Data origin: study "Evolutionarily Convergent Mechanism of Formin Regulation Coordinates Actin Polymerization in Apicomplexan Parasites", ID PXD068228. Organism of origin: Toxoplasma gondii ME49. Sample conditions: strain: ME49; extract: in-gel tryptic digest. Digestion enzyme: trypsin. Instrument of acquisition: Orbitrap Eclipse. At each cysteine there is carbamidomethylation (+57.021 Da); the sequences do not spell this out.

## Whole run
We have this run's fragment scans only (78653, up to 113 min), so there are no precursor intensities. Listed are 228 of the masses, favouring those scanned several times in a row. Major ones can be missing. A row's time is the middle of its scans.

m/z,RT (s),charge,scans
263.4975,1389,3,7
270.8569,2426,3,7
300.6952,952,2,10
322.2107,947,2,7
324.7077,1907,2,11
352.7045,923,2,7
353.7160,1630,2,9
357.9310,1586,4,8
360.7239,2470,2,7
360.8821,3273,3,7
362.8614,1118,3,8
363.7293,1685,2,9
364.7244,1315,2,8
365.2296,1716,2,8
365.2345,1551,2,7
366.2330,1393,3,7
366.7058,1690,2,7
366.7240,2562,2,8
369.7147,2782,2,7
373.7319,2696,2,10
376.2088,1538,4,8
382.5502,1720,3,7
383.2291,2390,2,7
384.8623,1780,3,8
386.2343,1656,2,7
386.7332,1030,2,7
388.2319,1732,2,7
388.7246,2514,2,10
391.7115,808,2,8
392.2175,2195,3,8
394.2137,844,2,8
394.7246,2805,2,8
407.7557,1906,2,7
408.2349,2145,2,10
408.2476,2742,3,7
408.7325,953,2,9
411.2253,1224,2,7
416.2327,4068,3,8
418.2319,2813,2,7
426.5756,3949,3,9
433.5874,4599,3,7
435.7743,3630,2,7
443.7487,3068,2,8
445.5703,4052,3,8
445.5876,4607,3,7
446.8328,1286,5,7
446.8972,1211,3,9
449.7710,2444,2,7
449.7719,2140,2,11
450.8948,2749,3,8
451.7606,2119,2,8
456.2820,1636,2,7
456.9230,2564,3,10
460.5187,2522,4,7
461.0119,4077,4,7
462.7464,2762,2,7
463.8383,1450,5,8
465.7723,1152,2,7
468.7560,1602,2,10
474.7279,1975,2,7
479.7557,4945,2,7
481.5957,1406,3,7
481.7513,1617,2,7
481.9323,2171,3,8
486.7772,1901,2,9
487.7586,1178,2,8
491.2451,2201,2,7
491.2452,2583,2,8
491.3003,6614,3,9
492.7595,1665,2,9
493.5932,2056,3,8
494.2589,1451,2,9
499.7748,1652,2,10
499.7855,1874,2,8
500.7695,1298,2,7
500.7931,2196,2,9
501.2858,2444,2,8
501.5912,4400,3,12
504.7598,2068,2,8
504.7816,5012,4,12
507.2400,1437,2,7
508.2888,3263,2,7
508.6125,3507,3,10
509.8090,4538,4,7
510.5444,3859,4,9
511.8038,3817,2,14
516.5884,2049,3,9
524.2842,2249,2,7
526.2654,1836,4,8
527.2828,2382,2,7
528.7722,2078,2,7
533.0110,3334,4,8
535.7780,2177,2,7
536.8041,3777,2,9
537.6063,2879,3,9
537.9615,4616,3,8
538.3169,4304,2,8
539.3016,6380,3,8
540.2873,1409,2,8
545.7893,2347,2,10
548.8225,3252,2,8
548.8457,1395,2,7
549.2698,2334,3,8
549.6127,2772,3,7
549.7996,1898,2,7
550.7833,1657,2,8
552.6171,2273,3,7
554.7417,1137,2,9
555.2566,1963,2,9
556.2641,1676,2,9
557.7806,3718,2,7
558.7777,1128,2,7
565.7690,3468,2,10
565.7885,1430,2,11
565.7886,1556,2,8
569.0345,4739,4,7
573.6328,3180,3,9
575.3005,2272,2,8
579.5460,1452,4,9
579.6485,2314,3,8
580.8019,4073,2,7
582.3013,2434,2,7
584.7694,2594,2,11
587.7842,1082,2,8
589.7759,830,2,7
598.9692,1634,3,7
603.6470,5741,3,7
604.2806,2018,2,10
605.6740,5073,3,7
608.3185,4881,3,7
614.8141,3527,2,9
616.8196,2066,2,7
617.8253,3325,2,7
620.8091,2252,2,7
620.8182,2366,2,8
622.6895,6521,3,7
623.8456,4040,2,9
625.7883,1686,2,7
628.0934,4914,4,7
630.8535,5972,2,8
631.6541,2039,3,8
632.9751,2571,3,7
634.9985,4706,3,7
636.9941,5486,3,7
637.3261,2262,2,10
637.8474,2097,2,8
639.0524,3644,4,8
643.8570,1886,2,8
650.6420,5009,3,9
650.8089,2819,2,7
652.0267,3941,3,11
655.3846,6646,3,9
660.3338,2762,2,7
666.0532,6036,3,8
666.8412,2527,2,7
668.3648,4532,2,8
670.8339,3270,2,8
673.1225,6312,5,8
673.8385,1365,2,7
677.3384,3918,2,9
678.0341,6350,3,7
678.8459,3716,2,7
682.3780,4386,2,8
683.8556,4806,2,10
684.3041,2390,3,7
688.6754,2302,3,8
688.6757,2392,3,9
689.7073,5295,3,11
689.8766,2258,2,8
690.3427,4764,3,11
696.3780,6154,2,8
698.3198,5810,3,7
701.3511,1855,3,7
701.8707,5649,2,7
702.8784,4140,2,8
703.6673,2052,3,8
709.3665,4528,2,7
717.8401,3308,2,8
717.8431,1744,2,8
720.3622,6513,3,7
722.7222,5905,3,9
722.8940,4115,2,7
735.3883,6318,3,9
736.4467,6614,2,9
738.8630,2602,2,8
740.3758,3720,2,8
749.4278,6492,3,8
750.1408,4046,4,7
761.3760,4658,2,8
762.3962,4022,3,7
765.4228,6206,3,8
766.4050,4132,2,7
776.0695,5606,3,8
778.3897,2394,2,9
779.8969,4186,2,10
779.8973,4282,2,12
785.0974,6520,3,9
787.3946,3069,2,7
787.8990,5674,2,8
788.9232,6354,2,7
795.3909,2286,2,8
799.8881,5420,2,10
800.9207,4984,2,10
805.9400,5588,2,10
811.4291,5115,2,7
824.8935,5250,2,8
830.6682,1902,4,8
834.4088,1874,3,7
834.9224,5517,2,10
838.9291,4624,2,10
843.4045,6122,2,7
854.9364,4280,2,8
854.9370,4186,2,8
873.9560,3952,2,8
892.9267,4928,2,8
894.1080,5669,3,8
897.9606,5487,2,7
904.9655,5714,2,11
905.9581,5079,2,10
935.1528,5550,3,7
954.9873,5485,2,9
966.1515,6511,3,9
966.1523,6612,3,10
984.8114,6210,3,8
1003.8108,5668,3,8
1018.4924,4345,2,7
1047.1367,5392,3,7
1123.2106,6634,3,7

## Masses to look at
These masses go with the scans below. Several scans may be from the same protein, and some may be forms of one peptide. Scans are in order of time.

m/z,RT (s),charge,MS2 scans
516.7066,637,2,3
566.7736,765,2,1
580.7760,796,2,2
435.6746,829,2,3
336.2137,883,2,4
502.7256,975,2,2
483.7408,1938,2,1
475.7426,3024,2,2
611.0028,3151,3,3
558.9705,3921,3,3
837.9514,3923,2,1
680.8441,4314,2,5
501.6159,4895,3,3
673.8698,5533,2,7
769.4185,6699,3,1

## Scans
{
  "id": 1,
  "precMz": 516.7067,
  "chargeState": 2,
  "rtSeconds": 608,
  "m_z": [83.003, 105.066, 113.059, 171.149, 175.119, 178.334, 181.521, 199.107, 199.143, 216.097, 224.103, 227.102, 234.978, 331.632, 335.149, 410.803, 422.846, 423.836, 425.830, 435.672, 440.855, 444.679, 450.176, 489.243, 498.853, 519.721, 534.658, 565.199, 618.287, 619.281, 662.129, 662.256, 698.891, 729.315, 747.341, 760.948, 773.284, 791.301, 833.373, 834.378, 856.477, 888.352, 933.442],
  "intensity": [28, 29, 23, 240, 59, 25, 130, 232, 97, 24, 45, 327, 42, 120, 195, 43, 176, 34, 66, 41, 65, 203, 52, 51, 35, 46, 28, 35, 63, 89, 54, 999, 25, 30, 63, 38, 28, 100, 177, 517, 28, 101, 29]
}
Ion assignments: 175.119 (y1), 335.149 (y2), 450.176 (y3), 565.199 (y4), 662.256 (y5), 331.632 (y5++), 791.301 (y6), 888.352 (y7), 444.679 (y7++), 773.284 (y6-H2O), 435.672 (y7-H2O++), 224.103 (b3-H2O), 199.107 (internal-PE-CO), 227.102 (internal-PE)
First choice: GSPEPDDCR
Confidence: almost certain, 99%
Source protein: Rhoptry protein ROP13 (ROP13, A0A125YIL1)

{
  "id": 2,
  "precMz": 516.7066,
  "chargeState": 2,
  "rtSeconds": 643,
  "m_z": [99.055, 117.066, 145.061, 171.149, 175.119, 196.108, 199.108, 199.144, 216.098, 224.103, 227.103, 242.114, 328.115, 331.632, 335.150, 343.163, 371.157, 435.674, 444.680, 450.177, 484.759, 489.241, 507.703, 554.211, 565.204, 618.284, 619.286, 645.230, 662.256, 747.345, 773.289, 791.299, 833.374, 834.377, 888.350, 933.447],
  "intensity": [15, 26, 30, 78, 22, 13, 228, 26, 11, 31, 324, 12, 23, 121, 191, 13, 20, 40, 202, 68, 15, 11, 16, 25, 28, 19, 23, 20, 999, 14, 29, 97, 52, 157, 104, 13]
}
The same precursor as scan 1. Shared peaks include that scan's y2, y3, y4, y5, y5++, y6, y7 and y7++.
Ion assignments: 175.119 (y1), 335.150 (y2), 450.177 (y3), 565.204 (y4), 662.256 (y5), 331.632 (y5++), 791.299 (y6), 888.350 (y7), 444.680 (y7++), 145.061 (b2), 242.114 (b3), 371.157 (b4), 645.230 (y5-NH3), 773.289 (y6-H2O), 435.674 (y7-H2O++), 224.103 (b3-H2O), 117.066 (a2), 343.163 (a4), 507.703 (precursor-H2O++), 199.108 (internal-PE-CO), 227.103 (internal-PE), 328.115 (internal-PDD), 554.211 (internal-PEPDD)
First choice: GSPEPDDCR
Confidence: almost certain, 99%
Source protein: Rhoptry protein ROP13 (ROP13, A0A125YIL1)

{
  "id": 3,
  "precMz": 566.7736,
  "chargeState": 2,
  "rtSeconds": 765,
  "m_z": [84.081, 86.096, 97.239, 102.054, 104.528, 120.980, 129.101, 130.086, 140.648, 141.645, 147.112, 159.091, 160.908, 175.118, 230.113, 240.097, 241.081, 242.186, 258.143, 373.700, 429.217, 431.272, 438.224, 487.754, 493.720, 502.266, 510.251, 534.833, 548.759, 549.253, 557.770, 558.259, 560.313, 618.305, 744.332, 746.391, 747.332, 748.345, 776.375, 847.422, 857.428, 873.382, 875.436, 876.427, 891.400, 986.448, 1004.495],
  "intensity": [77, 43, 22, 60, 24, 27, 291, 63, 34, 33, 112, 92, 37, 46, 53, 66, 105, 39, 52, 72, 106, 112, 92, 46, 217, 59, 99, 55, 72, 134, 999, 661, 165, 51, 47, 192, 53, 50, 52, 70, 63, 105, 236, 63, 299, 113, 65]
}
Ion assignments: 147.112 (y1), 431.272 (y3), 560.313 (y4), 746.391 (y5), 373.700 (y5++), 875.436 (y6), 438.224 (y6++), 493.720 (b7++), 129.101 (y1-H2O), 130.086 (y1-NH3), 857.428 (y6-H2O), 429.217 (y6-H2O++), 240.097 (b2-H2O), 241.081 (b2-NH3), 230.113 (a2), 557.770 (precursor-H2O++), 558.259 (precursor-NH3++), 84.081 (imm K-NH3), 102.054 (imm E), 159.091 (imm W)
First choice: QEEWEQRK
Confidence: almost certain, 99%
Source protein: Rhoptry protein ROP13 (ROP13, A0A125YIL1)

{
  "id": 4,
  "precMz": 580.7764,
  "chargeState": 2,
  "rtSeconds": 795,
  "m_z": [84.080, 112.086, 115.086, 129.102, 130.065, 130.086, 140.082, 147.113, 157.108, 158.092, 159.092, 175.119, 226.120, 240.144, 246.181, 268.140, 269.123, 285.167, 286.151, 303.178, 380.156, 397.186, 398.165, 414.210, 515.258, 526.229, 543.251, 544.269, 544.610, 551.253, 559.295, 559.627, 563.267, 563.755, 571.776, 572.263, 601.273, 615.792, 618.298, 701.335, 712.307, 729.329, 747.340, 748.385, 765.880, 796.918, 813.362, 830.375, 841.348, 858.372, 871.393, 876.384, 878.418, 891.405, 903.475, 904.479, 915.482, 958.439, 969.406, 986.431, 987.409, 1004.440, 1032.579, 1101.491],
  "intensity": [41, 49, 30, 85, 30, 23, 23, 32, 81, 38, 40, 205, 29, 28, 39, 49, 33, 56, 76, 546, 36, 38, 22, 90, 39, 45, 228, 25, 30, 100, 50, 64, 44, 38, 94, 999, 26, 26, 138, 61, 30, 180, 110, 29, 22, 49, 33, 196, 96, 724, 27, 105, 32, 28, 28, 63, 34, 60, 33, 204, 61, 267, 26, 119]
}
Ion assignments: 175.119 (y1), 303.178 (y2), 618.298 (y4), 747.340 (y5), 876.384 (y6), 1004.440 (y7), 285.167 (b2), 414.210 (b3), 543.251 (b4), 729.329 (b5), 858.372 (b6), 986.431 (b7), 157.108 (y1-H2O), 158.092 (y1-NH3), 286.151 (y2-NH3), 601.273 (y4-NH3), 987.409 (y7-NH3), 268.140 (b2-NH3), 397.186 (b3-NH3), 526.229 (b4-NH3), 712.307 (b5-NH3), 841.348 (b6-NH3), 969.406 (b7-NH3), 515.258 (a4), 701.335 (a5), 830.375 (a6), 958.439 (a7), 572.263 (precursor-NH3++), 112.086 (imm R-NH3), 159.092 (imm W)
First choice: RQEEWEQR
Confidence: almost certain, 99%
Source protein: Rhoptry protein ROP13 (ROP13, A0A125YIL1)

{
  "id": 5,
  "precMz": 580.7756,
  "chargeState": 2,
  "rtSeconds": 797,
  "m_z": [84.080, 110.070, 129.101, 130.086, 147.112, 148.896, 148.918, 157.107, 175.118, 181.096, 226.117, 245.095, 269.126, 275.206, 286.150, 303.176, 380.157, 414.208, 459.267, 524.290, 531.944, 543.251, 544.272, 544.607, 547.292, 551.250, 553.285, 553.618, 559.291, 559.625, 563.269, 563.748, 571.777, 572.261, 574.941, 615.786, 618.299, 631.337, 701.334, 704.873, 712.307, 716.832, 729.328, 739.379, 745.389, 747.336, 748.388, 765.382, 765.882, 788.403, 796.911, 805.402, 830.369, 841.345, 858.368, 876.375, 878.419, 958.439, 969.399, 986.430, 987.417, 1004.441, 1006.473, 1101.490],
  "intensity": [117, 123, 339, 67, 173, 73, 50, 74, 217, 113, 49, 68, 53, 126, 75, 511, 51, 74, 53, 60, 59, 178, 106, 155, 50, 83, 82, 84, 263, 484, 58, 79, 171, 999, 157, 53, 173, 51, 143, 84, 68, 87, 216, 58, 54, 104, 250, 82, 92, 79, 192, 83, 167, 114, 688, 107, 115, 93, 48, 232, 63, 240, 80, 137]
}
The same precursor as scan 4 and at about the same time. The peaks in common include scan 4's b6, b7, y1, y2, y4, y5, y6 and y7.
Ion assignments: 175.118 (y1), 303.176 (y2), 618.299 (y4), 747.336 (y5), 876.375 (y6), 1004.441 (y7), 414.208 (b3), 543.251 (b4), 729.328 (b5), 858.368 (b6), 986.430 (b7), 157.107 (y1-H2O), 286.150 (y2-NH3), 987.417 (y7-NH3), 712.307 (b5-NH3), 841.345 (b6-NH3), 969.399 (b7-NH3), 701.334 (a5), 958.439 (a7), 572.261 (precursor-NH3++)
First choice: RQEEWEQR
Confidence: almost certain, 99%
Source protein: Rhoptry protein ROP13 (ROP13, A0A125YIL1)

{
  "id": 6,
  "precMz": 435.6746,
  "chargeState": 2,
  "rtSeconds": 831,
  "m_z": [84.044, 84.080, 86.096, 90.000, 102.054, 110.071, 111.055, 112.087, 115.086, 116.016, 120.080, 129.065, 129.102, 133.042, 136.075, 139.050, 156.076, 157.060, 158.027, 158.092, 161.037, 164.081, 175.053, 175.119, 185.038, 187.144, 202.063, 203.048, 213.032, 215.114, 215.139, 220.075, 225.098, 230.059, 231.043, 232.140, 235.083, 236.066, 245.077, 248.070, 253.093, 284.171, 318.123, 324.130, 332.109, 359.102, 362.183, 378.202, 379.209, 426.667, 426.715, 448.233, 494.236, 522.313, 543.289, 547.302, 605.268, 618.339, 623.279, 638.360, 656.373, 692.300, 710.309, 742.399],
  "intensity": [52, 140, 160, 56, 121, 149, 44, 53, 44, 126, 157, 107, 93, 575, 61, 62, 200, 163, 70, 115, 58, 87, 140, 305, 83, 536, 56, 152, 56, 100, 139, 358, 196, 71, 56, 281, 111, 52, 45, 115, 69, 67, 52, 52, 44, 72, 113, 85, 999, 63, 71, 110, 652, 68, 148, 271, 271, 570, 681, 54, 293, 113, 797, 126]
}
Ion assignments: 175.119 (y1), 232.140 (y2), 379.209 (y3), 494.236 (y4), 623.279 (y5), 710.309 (y6), 248.070 (b2), 158.092 (y1-NH3), 215.114 (y2-NH3), 362.183 (y3-NH3), 605.268 (y5-H2O), 692.300 (y6-H2O), 230.059 (b2-H2O), 359.102 (b3-H2O), 133.042 (a1), 220.075 (a2), 426.667 (precursor-H2O++), 245.077 (internal-ED), 332.109 (internal-SED), 84.044 (imm E-H2O), 102.054 (imm E), 112.087 (imm R-NH3), 120.080 (imm F)
First choice: CSEDFGR
Confidence: almost certain, 99%
Source protein: Rhoptry protein ROP13 (ROP13, A0A125YIL1)

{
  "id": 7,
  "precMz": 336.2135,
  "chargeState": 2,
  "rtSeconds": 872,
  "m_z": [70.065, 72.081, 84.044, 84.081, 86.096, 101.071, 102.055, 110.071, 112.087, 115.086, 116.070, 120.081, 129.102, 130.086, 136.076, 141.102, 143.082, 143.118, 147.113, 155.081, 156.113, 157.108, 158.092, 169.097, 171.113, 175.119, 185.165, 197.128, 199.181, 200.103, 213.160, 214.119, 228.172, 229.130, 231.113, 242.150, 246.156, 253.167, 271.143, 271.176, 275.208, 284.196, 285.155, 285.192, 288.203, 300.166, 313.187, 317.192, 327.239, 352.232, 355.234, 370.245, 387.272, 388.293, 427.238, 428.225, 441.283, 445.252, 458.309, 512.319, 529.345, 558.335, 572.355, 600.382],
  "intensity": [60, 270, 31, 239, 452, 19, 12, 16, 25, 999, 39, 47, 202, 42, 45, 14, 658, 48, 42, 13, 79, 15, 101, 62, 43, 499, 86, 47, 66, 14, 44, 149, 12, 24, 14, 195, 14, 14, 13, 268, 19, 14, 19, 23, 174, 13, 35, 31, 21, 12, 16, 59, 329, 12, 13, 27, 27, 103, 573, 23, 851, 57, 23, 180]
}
Ion assignments: 175.119 (y1), 288.203 (y2), 387.272 (y3), 458.309 (y4), 529.345 (y5), 600.382 (y6), 143.082 (b2), 214.119 (b3), 285.155 (b4), 157.108 (y1-H2O), 158.092 (y1-NH3), 271.176 (y2-NH3), 370.245 (y3-NH3), 441.283 (y4-NH3), 512.319 (y5-NH3), 115.086 (a2), 143.118 (internal-AV-CO), 171.113 (internal-AV), 185.165 (internal-VI-CO), 213.160 (internal-VI), 242.150 (internal-AAV), 284.196 (internal-AVI), 313.187 (internal-AAAV), 355.234 (internal-AAVI), 72.081 (imm V), 86.096 (imm L/I), 112.087 (imm R-NH3)
First choice: AAAAVIR
Confidence: highly likely, 95%
Source protein: Rhoptry protein ROP13 (ROP13, A0A125YIL1)

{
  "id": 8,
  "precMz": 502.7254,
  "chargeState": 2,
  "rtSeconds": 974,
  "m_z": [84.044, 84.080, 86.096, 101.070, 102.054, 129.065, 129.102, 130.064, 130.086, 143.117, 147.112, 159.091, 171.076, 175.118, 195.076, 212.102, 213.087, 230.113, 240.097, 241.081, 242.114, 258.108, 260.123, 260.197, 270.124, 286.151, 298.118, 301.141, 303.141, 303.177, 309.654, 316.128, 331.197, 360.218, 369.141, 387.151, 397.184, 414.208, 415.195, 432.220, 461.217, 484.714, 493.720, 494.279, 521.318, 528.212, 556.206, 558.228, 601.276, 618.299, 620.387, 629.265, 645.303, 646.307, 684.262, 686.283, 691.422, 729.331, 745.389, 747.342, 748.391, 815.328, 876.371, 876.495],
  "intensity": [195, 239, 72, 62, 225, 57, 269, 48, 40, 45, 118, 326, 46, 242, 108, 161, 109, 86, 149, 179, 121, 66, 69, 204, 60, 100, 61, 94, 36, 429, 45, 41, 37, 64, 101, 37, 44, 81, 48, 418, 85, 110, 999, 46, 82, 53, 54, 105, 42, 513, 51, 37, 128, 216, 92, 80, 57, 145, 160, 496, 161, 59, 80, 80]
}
Relative to scan 3, this peptide measures about 128.10 Da lighter. Moved by the same mass, divided by the ion's charge: scan 3's y3 to 303.177 (y2 here), y4 to 432.220 (y3 here), y5 to 618.299 (y4 here), y5++ to 309.654 (y4++ here), y6 to 747.342 (y5 here).
Ion assignments: 175.118 (y1), 303.177 (y2), 432.220 (y3), 618.299 (y4), 309.654 (y4++), 747.342 (y5), 258.108 (b2), 387.151 (b3), 286.151 (y2-NH3), 414.208 (y3-H2O), 415.195 (y3-NH3), 601.276 (y4-NH3), 301.141 (y4-NH3++), 729.331 (y5-H2O), 240.097 (b2-H2O), 241.081 (b2-NH3), 369.141 (b3-H2O), 556.206 (b4-NH3), 684.262 (b5-H2O), 101.070 (a1), 230.113 (a2), 493.720 (precursor-H2O++), 298.118 (internal-EW-H2O), 316.128 (internal-EW), 84.044 (imm E-H2O), 102.054 (imm E), 159.091 (imm W)
First choice: QEEWEQR
Confidence: almost certain, 99%
Source protein: Rhoptry protein ROP13 (ROP13, A0A125YIL1)

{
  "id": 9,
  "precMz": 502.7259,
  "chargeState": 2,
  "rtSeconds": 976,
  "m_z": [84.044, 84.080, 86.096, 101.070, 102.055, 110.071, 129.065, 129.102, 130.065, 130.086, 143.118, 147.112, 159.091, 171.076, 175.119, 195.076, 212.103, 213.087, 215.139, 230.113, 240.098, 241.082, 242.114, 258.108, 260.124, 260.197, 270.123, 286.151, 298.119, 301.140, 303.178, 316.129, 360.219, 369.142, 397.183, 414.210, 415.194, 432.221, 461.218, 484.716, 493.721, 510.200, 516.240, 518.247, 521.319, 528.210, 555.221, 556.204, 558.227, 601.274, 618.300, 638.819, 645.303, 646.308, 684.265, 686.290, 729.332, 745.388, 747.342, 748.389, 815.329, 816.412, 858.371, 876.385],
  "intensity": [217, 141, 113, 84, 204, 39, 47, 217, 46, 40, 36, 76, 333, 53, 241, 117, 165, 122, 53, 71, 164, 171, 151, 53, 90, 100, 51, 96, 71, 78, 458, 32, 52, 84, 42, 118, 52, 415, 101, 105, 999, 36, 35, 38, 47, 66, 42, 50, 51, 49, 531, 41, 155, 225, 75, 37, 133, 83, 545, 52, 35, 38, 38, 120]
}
Same precursor as scan 8 and at about the same time. Shared peaks include scan 8's b2, y1, y2, y3, y4 and y5.
Ion assignments: 175.119 (y1), 303.178 (y2), 432.221 (y3), 618.300 (y4), 747.342 (y5), 876.385 (y6), 258.108 (b2), 286.151 (y2-NH3), 414.210 (y3-H2O), 415.194 (y3-NH3), 601.274 (y4-NH3), 301.140 (y4-NH3++), 729.332 (y5-H2O), 858.371 (y6-H2O), 240.098 (b2-H2O), 241.082 (b2-NH3), 369.142 (b3-H2O), 555.221 (b4-H2O), 556.204 (b4-NH3), 684.265 (b5-H2O), 101.070 (a1), 230.113 (a2), 493.721 (precursor-H2O++), 298.119 (internal-EW-H2O), 316.129 (internal-EW), 84.044 (imm E-H2O), 102.055 (imm E), 159.091 (imm W)
First choice: QEEWEQR
Confidence: almost certain, 99%
Source protein: Rhoptry protein ROP13 (ROP13, A0A125YIL1)

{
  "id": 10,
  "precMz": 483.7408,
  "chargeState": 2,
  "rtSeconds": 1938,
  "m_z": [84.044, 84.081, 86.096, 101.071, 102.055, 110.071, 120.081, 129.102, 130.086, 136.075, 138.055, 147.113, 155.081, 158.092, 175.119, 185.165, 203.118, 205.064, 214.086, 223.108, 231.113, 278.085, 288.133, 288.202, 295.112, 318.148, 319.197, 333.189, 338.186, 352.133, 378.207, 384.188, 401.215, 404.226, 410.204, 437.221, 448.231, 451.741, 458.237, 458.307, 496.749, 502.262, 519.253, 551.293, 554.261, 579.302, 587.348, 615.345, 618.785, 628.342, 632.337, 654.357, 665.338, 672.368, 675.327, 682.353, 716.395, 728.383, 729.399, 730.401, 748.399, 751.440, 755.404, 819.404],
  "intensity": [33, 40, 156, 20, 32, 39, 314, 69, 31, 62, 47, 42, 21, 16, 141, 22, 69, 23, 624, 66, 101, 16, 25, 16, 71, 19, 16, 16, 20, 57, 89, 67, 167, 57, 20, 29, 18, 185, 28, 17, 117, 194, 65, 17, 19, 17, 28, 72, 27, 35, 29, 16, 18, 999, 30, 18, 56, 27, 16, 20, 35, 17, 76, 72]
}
Ion assignments: 175.119 (y1), 401.215 (y3), 502.262 (y4), 615.345 (y5), 672.368 (y6), 819.404 (y7), 410.204 (y7++), 295.112 (b2), 352.133 (b3), 158.092 (y1-NH3), 384.188 (y3-NH3), 654.357 (y6-H2O), 755.404 (y7-CH4SO), 378.207 (y7-CH4SO++), 231.113 (b2-CH4SO), 288.133 (b3-CH4SO), 451.741 (precursor-CH4SO++), 205.064 (internal-M[+15.9949]G), 318.148 (internal-M[+15.9949]GL), 84.044 (imm E-H2O), 86.096 (imm L/I), 102.055 (imm E), 120.081 (imm F)
First choice: FM[+15.9949]GLTPER
Confidence: almost certain, 99%
Source protein: Rhoptry protein ROP13 (ROP13, A0A125YIL1)

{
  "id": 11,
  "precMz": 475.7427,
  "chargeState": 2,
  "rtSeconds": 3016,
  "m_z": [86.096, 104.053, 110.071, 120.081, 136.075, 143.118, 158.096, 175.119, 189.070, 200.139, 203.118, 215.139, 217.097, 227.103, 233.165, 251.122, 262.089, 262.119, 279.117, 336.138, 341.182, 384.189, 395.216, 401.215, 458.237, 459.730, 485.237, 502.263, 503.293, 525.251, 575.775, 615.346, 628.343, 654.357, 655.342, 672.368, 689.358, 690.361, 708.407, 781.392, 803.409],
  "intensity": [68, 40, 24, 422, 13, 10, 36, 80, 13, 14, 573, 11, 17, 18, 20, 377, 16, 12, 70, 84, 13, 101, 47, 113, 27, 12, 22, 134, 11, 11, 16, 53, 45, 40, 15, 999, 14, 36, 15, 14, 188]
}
Against scan 10, the neutral mass is about 16.00 Da lighter. Shared peaks include scan 10's y1, y3, y4, y5 and y6. Shifted by that mass: scan 10's b2 to 279.117, b3 to 336.138, y7 to 803.409.
Ion assignments: 175.119 (y1), 401.215 (y3), 502.263 (y4), 615.346 (y5), 672.368 (y6), 803.409 (y7), 279.117 (b2), 336.138 (b3), 384.189 (y3-NH3), 485.237 (y4-NH3), 654.357 (y6-H2O), 655.342 (y6-NH3), 251.122 (a2), 189.070 (internal-MG), 215.139 (internal-LT), 227.103 (internal-PE), 86.096 (imm L/I), 104.053 (imm M), 120.081 (imm F)
First choice: FMGLTPER
Confidence: almost certain, 99%
Source protein: Rhoptry protein ROP13 (ROP13, A0A125YIL1)

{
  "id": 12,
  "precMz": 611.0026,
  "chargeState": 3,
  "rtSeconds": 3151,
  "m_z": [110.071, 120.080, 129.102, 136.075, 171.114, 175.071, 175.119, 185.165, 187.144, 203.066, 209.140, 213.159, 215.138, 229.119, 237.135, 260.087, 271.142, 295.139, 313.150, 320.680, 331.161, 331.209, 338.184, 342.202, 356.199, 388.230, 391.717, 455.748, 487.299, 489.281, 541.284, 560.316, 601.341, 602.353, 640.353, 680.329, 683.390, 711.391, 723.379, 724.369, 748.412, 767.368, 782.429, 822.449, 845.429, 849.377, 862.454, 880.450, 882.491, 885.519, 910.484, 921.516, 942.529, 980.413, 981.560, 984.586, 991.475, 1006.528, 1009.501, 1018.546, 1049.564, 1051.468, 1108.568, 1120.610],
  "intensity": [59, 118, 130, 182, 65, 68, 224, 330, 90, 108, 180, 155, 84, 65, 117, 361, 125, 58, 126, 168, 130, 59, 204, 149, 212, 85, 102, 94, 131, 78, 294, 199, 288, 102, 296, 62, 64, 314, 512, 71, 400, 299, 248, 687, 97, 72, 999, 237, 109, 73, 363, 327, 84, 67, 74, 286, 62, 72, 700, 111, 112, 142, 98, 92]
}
Ion assignments: 175.119 (y1), 489.281 (y4), 560.316 (y5), 723.379 (y6), 822.449 (y7), 921.516 (y8), 1049.564 (y9), 1120.610 (y10), 541.284 (b5), 271.142 (b5++), 640.353 (b6), 320.680 (b6++), 711.391 (b7), 782.429 (b8), 391.717 (b8++), 910.484 (b9), 455.748 (b9++), 882.491 (a9), 136.075 (imm Y)
First choice: RQAANVAAQVVYANSLR
Confidence: almost certain, 99%
Source protein: Rhoptry protein ROP13 (ROP13, A0A125YIL1)
Likely interfering peptide: IVEISQVDYR (2+, m/z 611.33): 213.159 (b2), 338.184 (y2), 342.202 (b3), 767.368 (y6), 880.450 (y7), 1009.501 (y8), 1108.568 (y9)

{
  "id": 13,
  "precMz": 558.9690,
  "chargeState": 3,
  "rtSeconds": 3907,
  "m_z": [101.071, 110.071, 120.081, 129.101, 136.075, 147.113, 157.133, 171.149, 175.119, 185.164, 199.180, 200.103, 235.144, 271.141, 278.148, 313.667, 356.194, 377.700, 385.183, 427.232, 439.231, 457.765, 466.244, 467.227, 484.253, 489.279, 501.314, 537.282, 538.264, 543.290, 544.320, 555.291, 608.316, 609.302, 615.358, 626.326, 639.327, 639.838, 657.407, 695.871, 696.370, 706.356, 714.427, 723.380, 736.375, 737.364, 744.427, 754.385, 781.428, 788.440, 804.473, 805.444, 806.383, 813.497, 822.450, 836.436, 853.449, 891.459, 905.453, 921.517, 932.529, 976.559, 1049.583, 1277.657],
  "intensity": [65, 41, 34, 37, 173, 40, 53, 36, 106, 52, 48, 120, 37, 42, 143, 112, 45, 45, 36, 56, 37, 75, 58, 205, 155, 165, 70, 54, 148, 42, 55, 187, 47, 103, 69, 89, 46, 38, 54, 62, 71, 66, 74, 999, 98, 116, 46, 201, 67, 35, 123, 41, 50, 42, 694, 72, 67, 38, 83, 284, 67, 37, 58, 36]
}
Compared with scan 12, the neutral mass is about 156.10 Da lighter. Shared peaks include scan 12's y1, y4, y6, y7, y8 and y9. Shifted by that mass: that scan's b5 to 385.183 (b4 here), b6 to 484.253 (b5 here), b7 to 555.291 (b6 here), b8 to 626.326 (b7 here), b9 to 754.385 (b8 here).
Ion assignments: 175.119 (y1), 489.279 (y4), 723.380 (y6), 822.450 (y7), 921.517 (y8), 1049.583 (y9), 200.103 (b2), 271.141 (b3), 385.183 (b4), 484.253 (b5), 555.291 (b6), 626.326 (b7), 754.385 (b8), 853.449 (b9), 543.290 (y5-NH3), 706.356 (y6-NH3), 466.244 (b5-H2O), 467.227 (b5-NH3), 537.282 (b6-H2O), 538.264 (b6-NH3), 608.316 (b7-H2O), 609.302 (b7-NH3), 736.375 (b8-H2O), 737.364 (b8-NH3), 836.436 (b9-NH3), 101.071 (a1), 356.194 (internal-AANV), 136.075 (imm Y)
First choice: QAANVAAQVVYANSLR
Confidence: almost certain, 99%
Source protein: Rhoptry protein ROP13 (ROP13, A0A125YIL1)
Likely interfering peptide: AIQFILQQR (2+, m/z 558.83): 544.320 (y4), 657.407 (y5), 804.473 (y6), 932.529 (y7)

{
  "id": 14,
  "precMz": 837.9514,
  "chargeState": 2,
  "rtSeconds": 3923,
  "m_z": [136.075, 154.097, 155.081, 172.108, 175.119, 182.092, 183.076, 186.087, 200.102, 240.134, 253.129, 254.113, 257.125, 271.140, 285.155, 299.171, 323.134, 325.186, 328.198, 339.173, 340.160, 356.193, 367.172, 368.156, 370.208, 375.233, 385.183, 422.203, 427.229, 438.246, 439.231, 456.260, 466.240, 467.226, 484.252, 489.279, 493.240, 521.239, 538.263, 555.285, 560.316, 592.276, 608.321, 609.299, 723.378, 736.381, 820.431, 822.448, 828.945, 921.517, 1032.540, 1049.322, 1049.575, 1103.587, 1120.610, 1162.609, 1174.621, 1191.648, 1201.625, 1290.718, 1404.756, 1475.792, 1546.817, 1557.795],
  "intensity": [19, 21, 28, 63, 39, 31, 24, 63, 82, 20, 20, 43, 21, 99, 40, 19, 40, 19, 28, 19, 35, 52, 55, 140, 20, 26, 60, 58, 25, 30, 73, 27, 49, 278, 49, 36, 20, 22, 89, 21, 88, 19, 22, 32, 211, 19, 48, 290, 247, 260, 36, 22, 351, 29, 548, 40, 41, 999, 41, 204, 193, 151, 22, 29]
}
The same neutral mass as scan 13, at another charge and at about the same time. Shared peaks include that scan's b5, b6, y1, y4, y6, y7, y8 and y9.
Ion assignments: 175.119 (y1), 375.233 (y3), 489.279 (y4), 560.316 (y5), 723.378 (y6), 822.448 (y7), 921.517 (y8), 1049.575 (y9), 1120.610 (y10), 1191.648 (y11), 1290.718 (y12), 1404.756 (y13), 1475.792 (y14), 1546.817 (y15), 200.102 (b2), 271.140 (b3), 385.183 (b4), 484.252 (b5), 555.285 (b6), 1032.540 (y9-NH3), 1103.587 (y10-NH3), 1174.621 (y11-NH3), 182.092 (b2-H2O), 183.076 (b2-NH3), 253.129 (b3-H2O), 254.113 (b3-NH3), 367.172 (b4-H2O), 368.156 (b4-NH3), 466.240 (b5-H2O), 467.226 (b5-NH3), 538.263 (b6-NH3), 608.321 (b7-H2O), 609.299 (b7-NH3), 736.381 (b8-H2O), 172.108 (a2), 456.260 (a5), 828.945 (precursor-H2O++), 186.087 (internal-AN), 257.125 (internal-AAN), 285.155 (internal-ANV), 299.171 (internal-AQV), 356.193 (internal-AANV), 370.208 (internal-VAAQ), 136.075 (imm Y)
First choice: QAANVAAQVVYANSLR
Confidence: almost certain, 99%
Source protein: Rhoptry protein ROP13 (ROP13, A0A125YIL1)

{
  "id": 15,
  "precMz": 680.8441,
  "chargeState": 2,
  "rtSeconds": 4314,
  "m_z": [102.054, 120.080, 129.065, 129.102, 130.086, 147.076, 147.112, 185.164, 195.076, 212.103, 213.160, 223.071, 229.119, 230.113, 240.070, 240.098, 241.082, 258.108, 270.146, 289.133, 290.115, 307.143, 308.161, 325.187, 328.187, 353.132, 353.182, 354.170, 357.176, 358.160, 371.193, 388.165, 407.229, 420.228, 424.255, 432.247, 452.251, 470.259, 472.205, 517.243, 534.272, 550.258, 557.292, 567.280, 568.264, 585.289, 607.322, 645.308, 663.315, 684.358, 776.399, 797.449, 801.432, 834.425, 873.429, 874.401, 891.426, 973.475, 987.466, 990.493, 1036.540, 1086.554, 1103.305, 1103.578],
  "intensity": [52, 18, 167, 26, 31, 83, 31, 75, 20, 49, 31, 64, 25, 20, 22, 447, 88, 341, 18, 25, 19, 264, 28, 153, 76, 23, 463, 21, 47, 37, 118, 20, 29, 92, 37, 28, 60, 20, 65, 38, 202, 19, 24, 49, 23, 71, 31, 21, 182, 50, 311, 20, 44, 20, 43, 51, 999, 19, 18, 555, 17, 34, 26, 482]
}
Ion assignments: 147.112 (y1), 307.143 (y2), 420.228 (y3), 534.272 (y4), 663.315 (y5), 776.399 (y6), 891.426 (y7), 990.493 (y8), 1103.578 (y9), 258.108 (b2), 371.193 (b3), 470.259 (b4), 585.289 (b5), 129.102 (y1-H2O), 130.086 (y1-NH3), 289.133 (y2-H2O), 290.115 (y2-NH3), 517.243 (y4-NH3), 645.308 (y5-H2O), 874.401 (y7-NH3), 973.475 (y8-NH3), 1086.554 (y9-NH3), 607.322 (y10-H2O++), 240.098 (b2-H2O), 241.082 (b2-NH3), 353.182 (b3-H2O), 354.170 (b3-NH3), 452.251 (b4-H2O), 567.280 (b5-H2O), 568.264 (b5-NH3), 1036.540 (b9-H2O), 102.054 (a1), 230.113 (a2), 557.292 (a5), 185.164 (internal-LV-CO), 213.160 (internal-LV), 229.119 (internal-DL), 328.187 (internal-LVD), 357.176 (internal-LEN), 358.160 (internal-DLE), 388.165 (internal-NLC), 472.205 (internal-DLEN)
First choice: EQLVDLENLCK
Confidence: almost certain, 99%
Source protein: Rhoptry protein ROP13 (ROP13, A0A125YIL1)

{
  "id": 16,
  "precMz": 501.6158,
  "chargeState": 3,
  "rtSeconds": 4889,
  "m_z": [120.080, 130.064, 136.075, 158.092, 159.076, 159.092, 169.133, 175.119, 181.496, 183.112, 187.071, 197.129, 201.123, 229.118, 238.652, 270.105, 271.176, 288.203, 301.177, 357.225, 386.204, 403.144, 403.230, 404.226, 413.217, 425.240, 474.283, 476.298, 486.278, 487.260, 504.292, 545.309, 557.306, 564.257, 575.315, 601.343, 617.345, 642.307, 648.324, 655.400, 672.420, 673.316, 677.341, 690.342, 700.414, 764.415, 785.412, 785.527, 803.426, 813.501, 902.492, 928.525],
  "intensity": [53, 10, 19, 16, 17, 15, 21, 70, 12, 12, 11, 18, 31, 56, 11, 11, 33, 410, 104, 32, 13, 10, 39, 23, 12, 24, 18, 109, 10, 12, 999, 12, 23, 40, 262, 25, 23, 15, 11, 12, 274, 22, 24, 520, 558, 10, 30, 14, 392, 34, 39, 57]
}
Ion assignments: 175.119 (y1), 288.203 (y2), 403.230 (y3), 575.315 (y5), 690.342 (y6), 803.426 (y7), 902.492 (y8), 357.225 (b3), 504.292 (b4), 601.343 (b5), 301.177 (b5++), 700.414 (b6), 813.501 (b7), 928.525 (b8), 158.092 (y1-NH3), 271.176 (y2-NH3), 386.204 (y3-NH3), 557.306 (y5-H2O), 673.316 (y6-NH3), 785.412 (y7-H2O), 486.278 (b4-H2O), 476.298 (a4), 672.420 (a6), 159.076 (internal-DA-CO), 169.133 (internal-PV-CO), 183.112 (internal-LS-H2O), 187.071 (internal-DA), 197.129 (internal-PV), 201.123 (internal-LS), 229.118 (internal-LD), 403.144 (internal-DATD), 425.240 (internal-PVLD), 120.080 (imm F)
First choice: RLSFPVLDATDLR
Confidence: almost certain, 99%
Source protein: Rhoptry protein ROP13 (ROP13, A0A125YIL1)

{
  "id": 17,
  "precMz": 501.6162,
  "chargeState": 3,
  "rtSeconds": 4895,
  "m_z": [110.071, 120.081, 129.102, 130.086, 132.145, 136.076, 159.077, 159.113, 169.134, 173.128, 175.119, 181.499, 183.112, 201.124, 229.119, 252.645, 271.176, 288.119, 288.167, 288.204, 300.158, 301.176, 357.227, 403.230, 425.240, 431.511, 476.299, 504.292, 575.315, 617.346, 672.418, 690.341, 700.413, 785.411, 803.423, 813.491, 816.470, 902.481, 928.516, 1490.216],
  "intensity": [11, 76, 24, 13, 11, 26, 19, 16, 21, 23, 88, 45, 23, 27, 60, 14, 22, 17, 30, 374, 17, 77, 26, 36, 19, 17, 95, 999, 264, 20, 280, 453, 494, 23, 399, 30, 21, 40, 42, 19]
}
The same precursor as scan 16 and at about the same time. Recurring here: that scan's b7, b8, y1, y2, y3, y5, y6 and y7.
Ion assignments: 175.119 (y1), 288.204 (y2), 403.230 (y3), 575.315 (y5), 690.341 (y6), 803.423 (y7), 357.227 (b3), 504.292 (b4), 301.176 (b5++), 700.413 (b6), 813.491 (b7), 928.516 (b8), 271.176 (y2-NH3), 785.411 (y7-H2O), 476.299 (a4), 672.418 (a6), 173.128 (internal-LS-CO), 183.112 (internal-LS-H2O), 201.124 (internal-LS), 229.119 (internal-LD), 288.119 (internal-DAT), 425.240 (internal-PVLD), 120.081 (imm F)
First choice: RLSFPVLDATDLR
Confidence: almost certain, 99%
Source protein: Rhoptry protein ROP13 (ROP13, A0A125YIL1)

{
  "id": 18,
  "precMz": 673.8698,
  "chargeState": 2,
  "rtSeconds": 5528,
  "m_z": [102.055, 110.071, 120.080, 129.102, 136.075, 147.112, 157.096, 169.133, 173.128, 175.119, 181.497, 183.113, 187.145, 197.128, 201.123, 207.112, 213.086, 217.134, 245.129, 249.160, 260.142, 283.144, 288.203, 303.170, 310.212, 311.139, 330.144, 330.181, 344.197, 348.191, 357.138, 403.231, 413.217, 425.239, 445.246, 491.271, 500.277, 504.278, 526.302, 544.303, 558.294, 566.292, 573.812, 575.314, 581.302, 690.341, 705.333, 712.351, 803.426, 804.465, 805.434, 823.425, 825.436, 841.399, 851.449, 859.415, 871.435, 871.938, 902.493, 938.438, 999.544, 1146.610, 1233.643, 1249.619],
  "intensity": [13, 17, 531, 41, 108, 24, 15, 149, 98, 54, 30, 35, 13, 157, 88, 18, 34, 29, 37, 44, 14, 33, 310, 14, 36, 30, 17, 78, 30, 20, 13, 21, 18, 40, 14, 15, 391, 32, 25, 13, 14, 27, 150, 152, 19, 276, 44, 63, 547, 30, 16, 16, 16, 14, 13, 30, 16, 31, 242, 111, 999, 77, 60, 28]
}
Against scan 16, this peptide measures about 156.10 Da lighter. Recurring here: scan 16's y1, y2, y3, y5, y6, y7 and y8. Moved by the same mass: scan 16's b3 to 201.123 (b2 here), b4 to 348.191 (b3 here), b5 to 445.246 (b4 here).
Ion assignments: 175.119 (y1), 288.203 (y2), 403.231 (y3), 504.278 (y4), 575.314 (y5), 690.341 (y6), 803.426 (y7), 902.493 (y8), 999.544 (y9), 500.277 (y9++), 1146.610 (y10), 573.812 (y10++), 1233.643 (y11), 201.123 (b2), 348.191 (b3), 445.246 (b4), 558.294 (y5-NH3), 491.271 (y9-H2O++), 183.113 (b2-H2O), 330.181 (b3-H2O), 526.302 (b5-H2O), 173.128 (a2), 169.133 (internal-PV-CO), 197.128 (internal-PV), 217.134 (internal-FP-CO), 245.129 (internal-FP), 310.212 (internal-PVL), 344.197 (internal-FPV), 425.239 (internal-PVLD), 120.080 (imm F)
First choice: LSFPVLDATDLR
Confidence: almost certain, 99%
Source protein: Rhoptry protein ROP13 (ROP13, A0A125YIL1)

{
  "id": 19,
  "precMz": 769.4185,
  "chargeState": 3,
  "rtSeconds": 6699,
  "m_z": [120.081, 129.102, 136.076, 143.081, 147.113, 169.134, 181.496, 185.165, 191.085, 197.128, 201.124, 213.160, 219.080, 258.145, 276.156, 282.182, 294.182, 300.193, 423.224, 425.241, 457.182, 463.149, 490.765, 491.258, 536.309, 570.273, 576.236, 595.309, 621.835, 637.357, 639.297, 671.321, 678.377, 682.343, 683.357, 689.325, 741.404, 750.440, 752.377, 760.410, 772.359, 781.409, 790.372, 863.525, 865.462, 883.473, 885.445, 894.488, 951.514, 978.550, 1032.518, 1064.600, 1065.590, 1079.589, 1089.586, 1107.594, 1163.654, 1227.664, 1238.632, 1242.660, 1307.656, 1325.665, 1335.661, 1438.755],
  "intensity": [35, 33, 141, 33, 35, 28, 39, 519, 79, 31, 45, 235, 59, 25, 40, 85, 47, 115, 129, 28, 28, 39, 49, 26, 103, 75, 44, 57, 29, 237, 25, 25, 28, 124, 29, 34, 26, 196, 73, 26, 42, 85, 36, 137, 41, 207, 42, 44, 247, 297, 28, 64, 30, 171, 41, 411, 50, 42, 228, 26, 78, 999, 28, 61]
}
Ion assignments: 147.113 (y1), 294.182 (y2), 197.128 (y3++), 595.309 (y5), 682.343 (y6), 781.409 (y7), 894.488 (y8), 951.514 (y9), 1064.600 (y10), 1227.664 (y11), 570.273 (b6), 683.357 (b7), 883.473 (b9), 1079.589 (b11), 1242.660 (b12), 129.102 (y1-H2O), 752.377 (b8-H2O), 865.462 (b9-H2O), 120.081 (imm F), 136.076 (imm Y)
First choice: IPGCAALSLPVYIGLVSSDVFK
Confidence: almost certain, 99%
Source protein: Rhoptry protein ROP13 (ROP13, A0A125YIL1)
Likely interfering peptide: VLSMEDLLTLFEK (2+, m/z 769.42): 213.160 (b2), 276.156 (y2), 300.193 (b3), 423.224 (y3), 536.309 (y4), 637.357 (y5), 750.440 (y6), 863.525 (y7), 978.550 (y8), 1107.594 (y9), 1238.632 (y10), 1325.665 (y11), 1438.755 (y12)

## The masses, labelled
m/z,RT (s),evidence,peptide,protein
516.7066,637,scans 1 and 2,GSPEPDDCR,ROP13
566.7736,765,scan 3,QEEWEQRK,ROP13
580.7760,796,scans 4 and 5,RQEEWEQR,ROP13
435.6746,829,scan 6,CSEDFGR,ROP13
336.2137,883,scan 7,AAAAVIR,ROP13
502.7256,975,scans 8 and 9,QEEWEQR,ROP13
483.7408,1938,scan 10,FM[+15.9949]GLTPER,ROP13
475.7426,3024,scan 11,FMGLTPER,ROP13
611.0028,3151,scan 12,RQAANVAAQVVYANSLR,ROP13
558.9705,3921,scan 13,QAANVAAQVVYANSLR,ROP13
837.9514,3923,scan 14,QAANVAAQVVYANSLR,ROP13
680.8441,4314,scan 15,EQLVDLENLCK,ROP13
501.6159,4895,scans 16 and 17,RLSFPVLDATDLR,ROP13
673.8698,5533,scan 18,LSFPVLDATDLR,ROP13
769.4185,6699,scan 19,IPGCAALSLPVYIGLVSSDVFK,ROP13

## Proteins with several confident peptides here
- Scans 1, 2, 3, 4, 5, 6, 7, 8, 9, 10, 11, 12, 13, 14, 15, 16, 17, 18 and 19: 13 peptides of Rhoptry protein ROP13 (ROP13, A0A125YIL1). These scans cover residues 102-110, 150-169, 201-213, 225-246, 257-263, 275-289 and 382-398 of its 400 residues.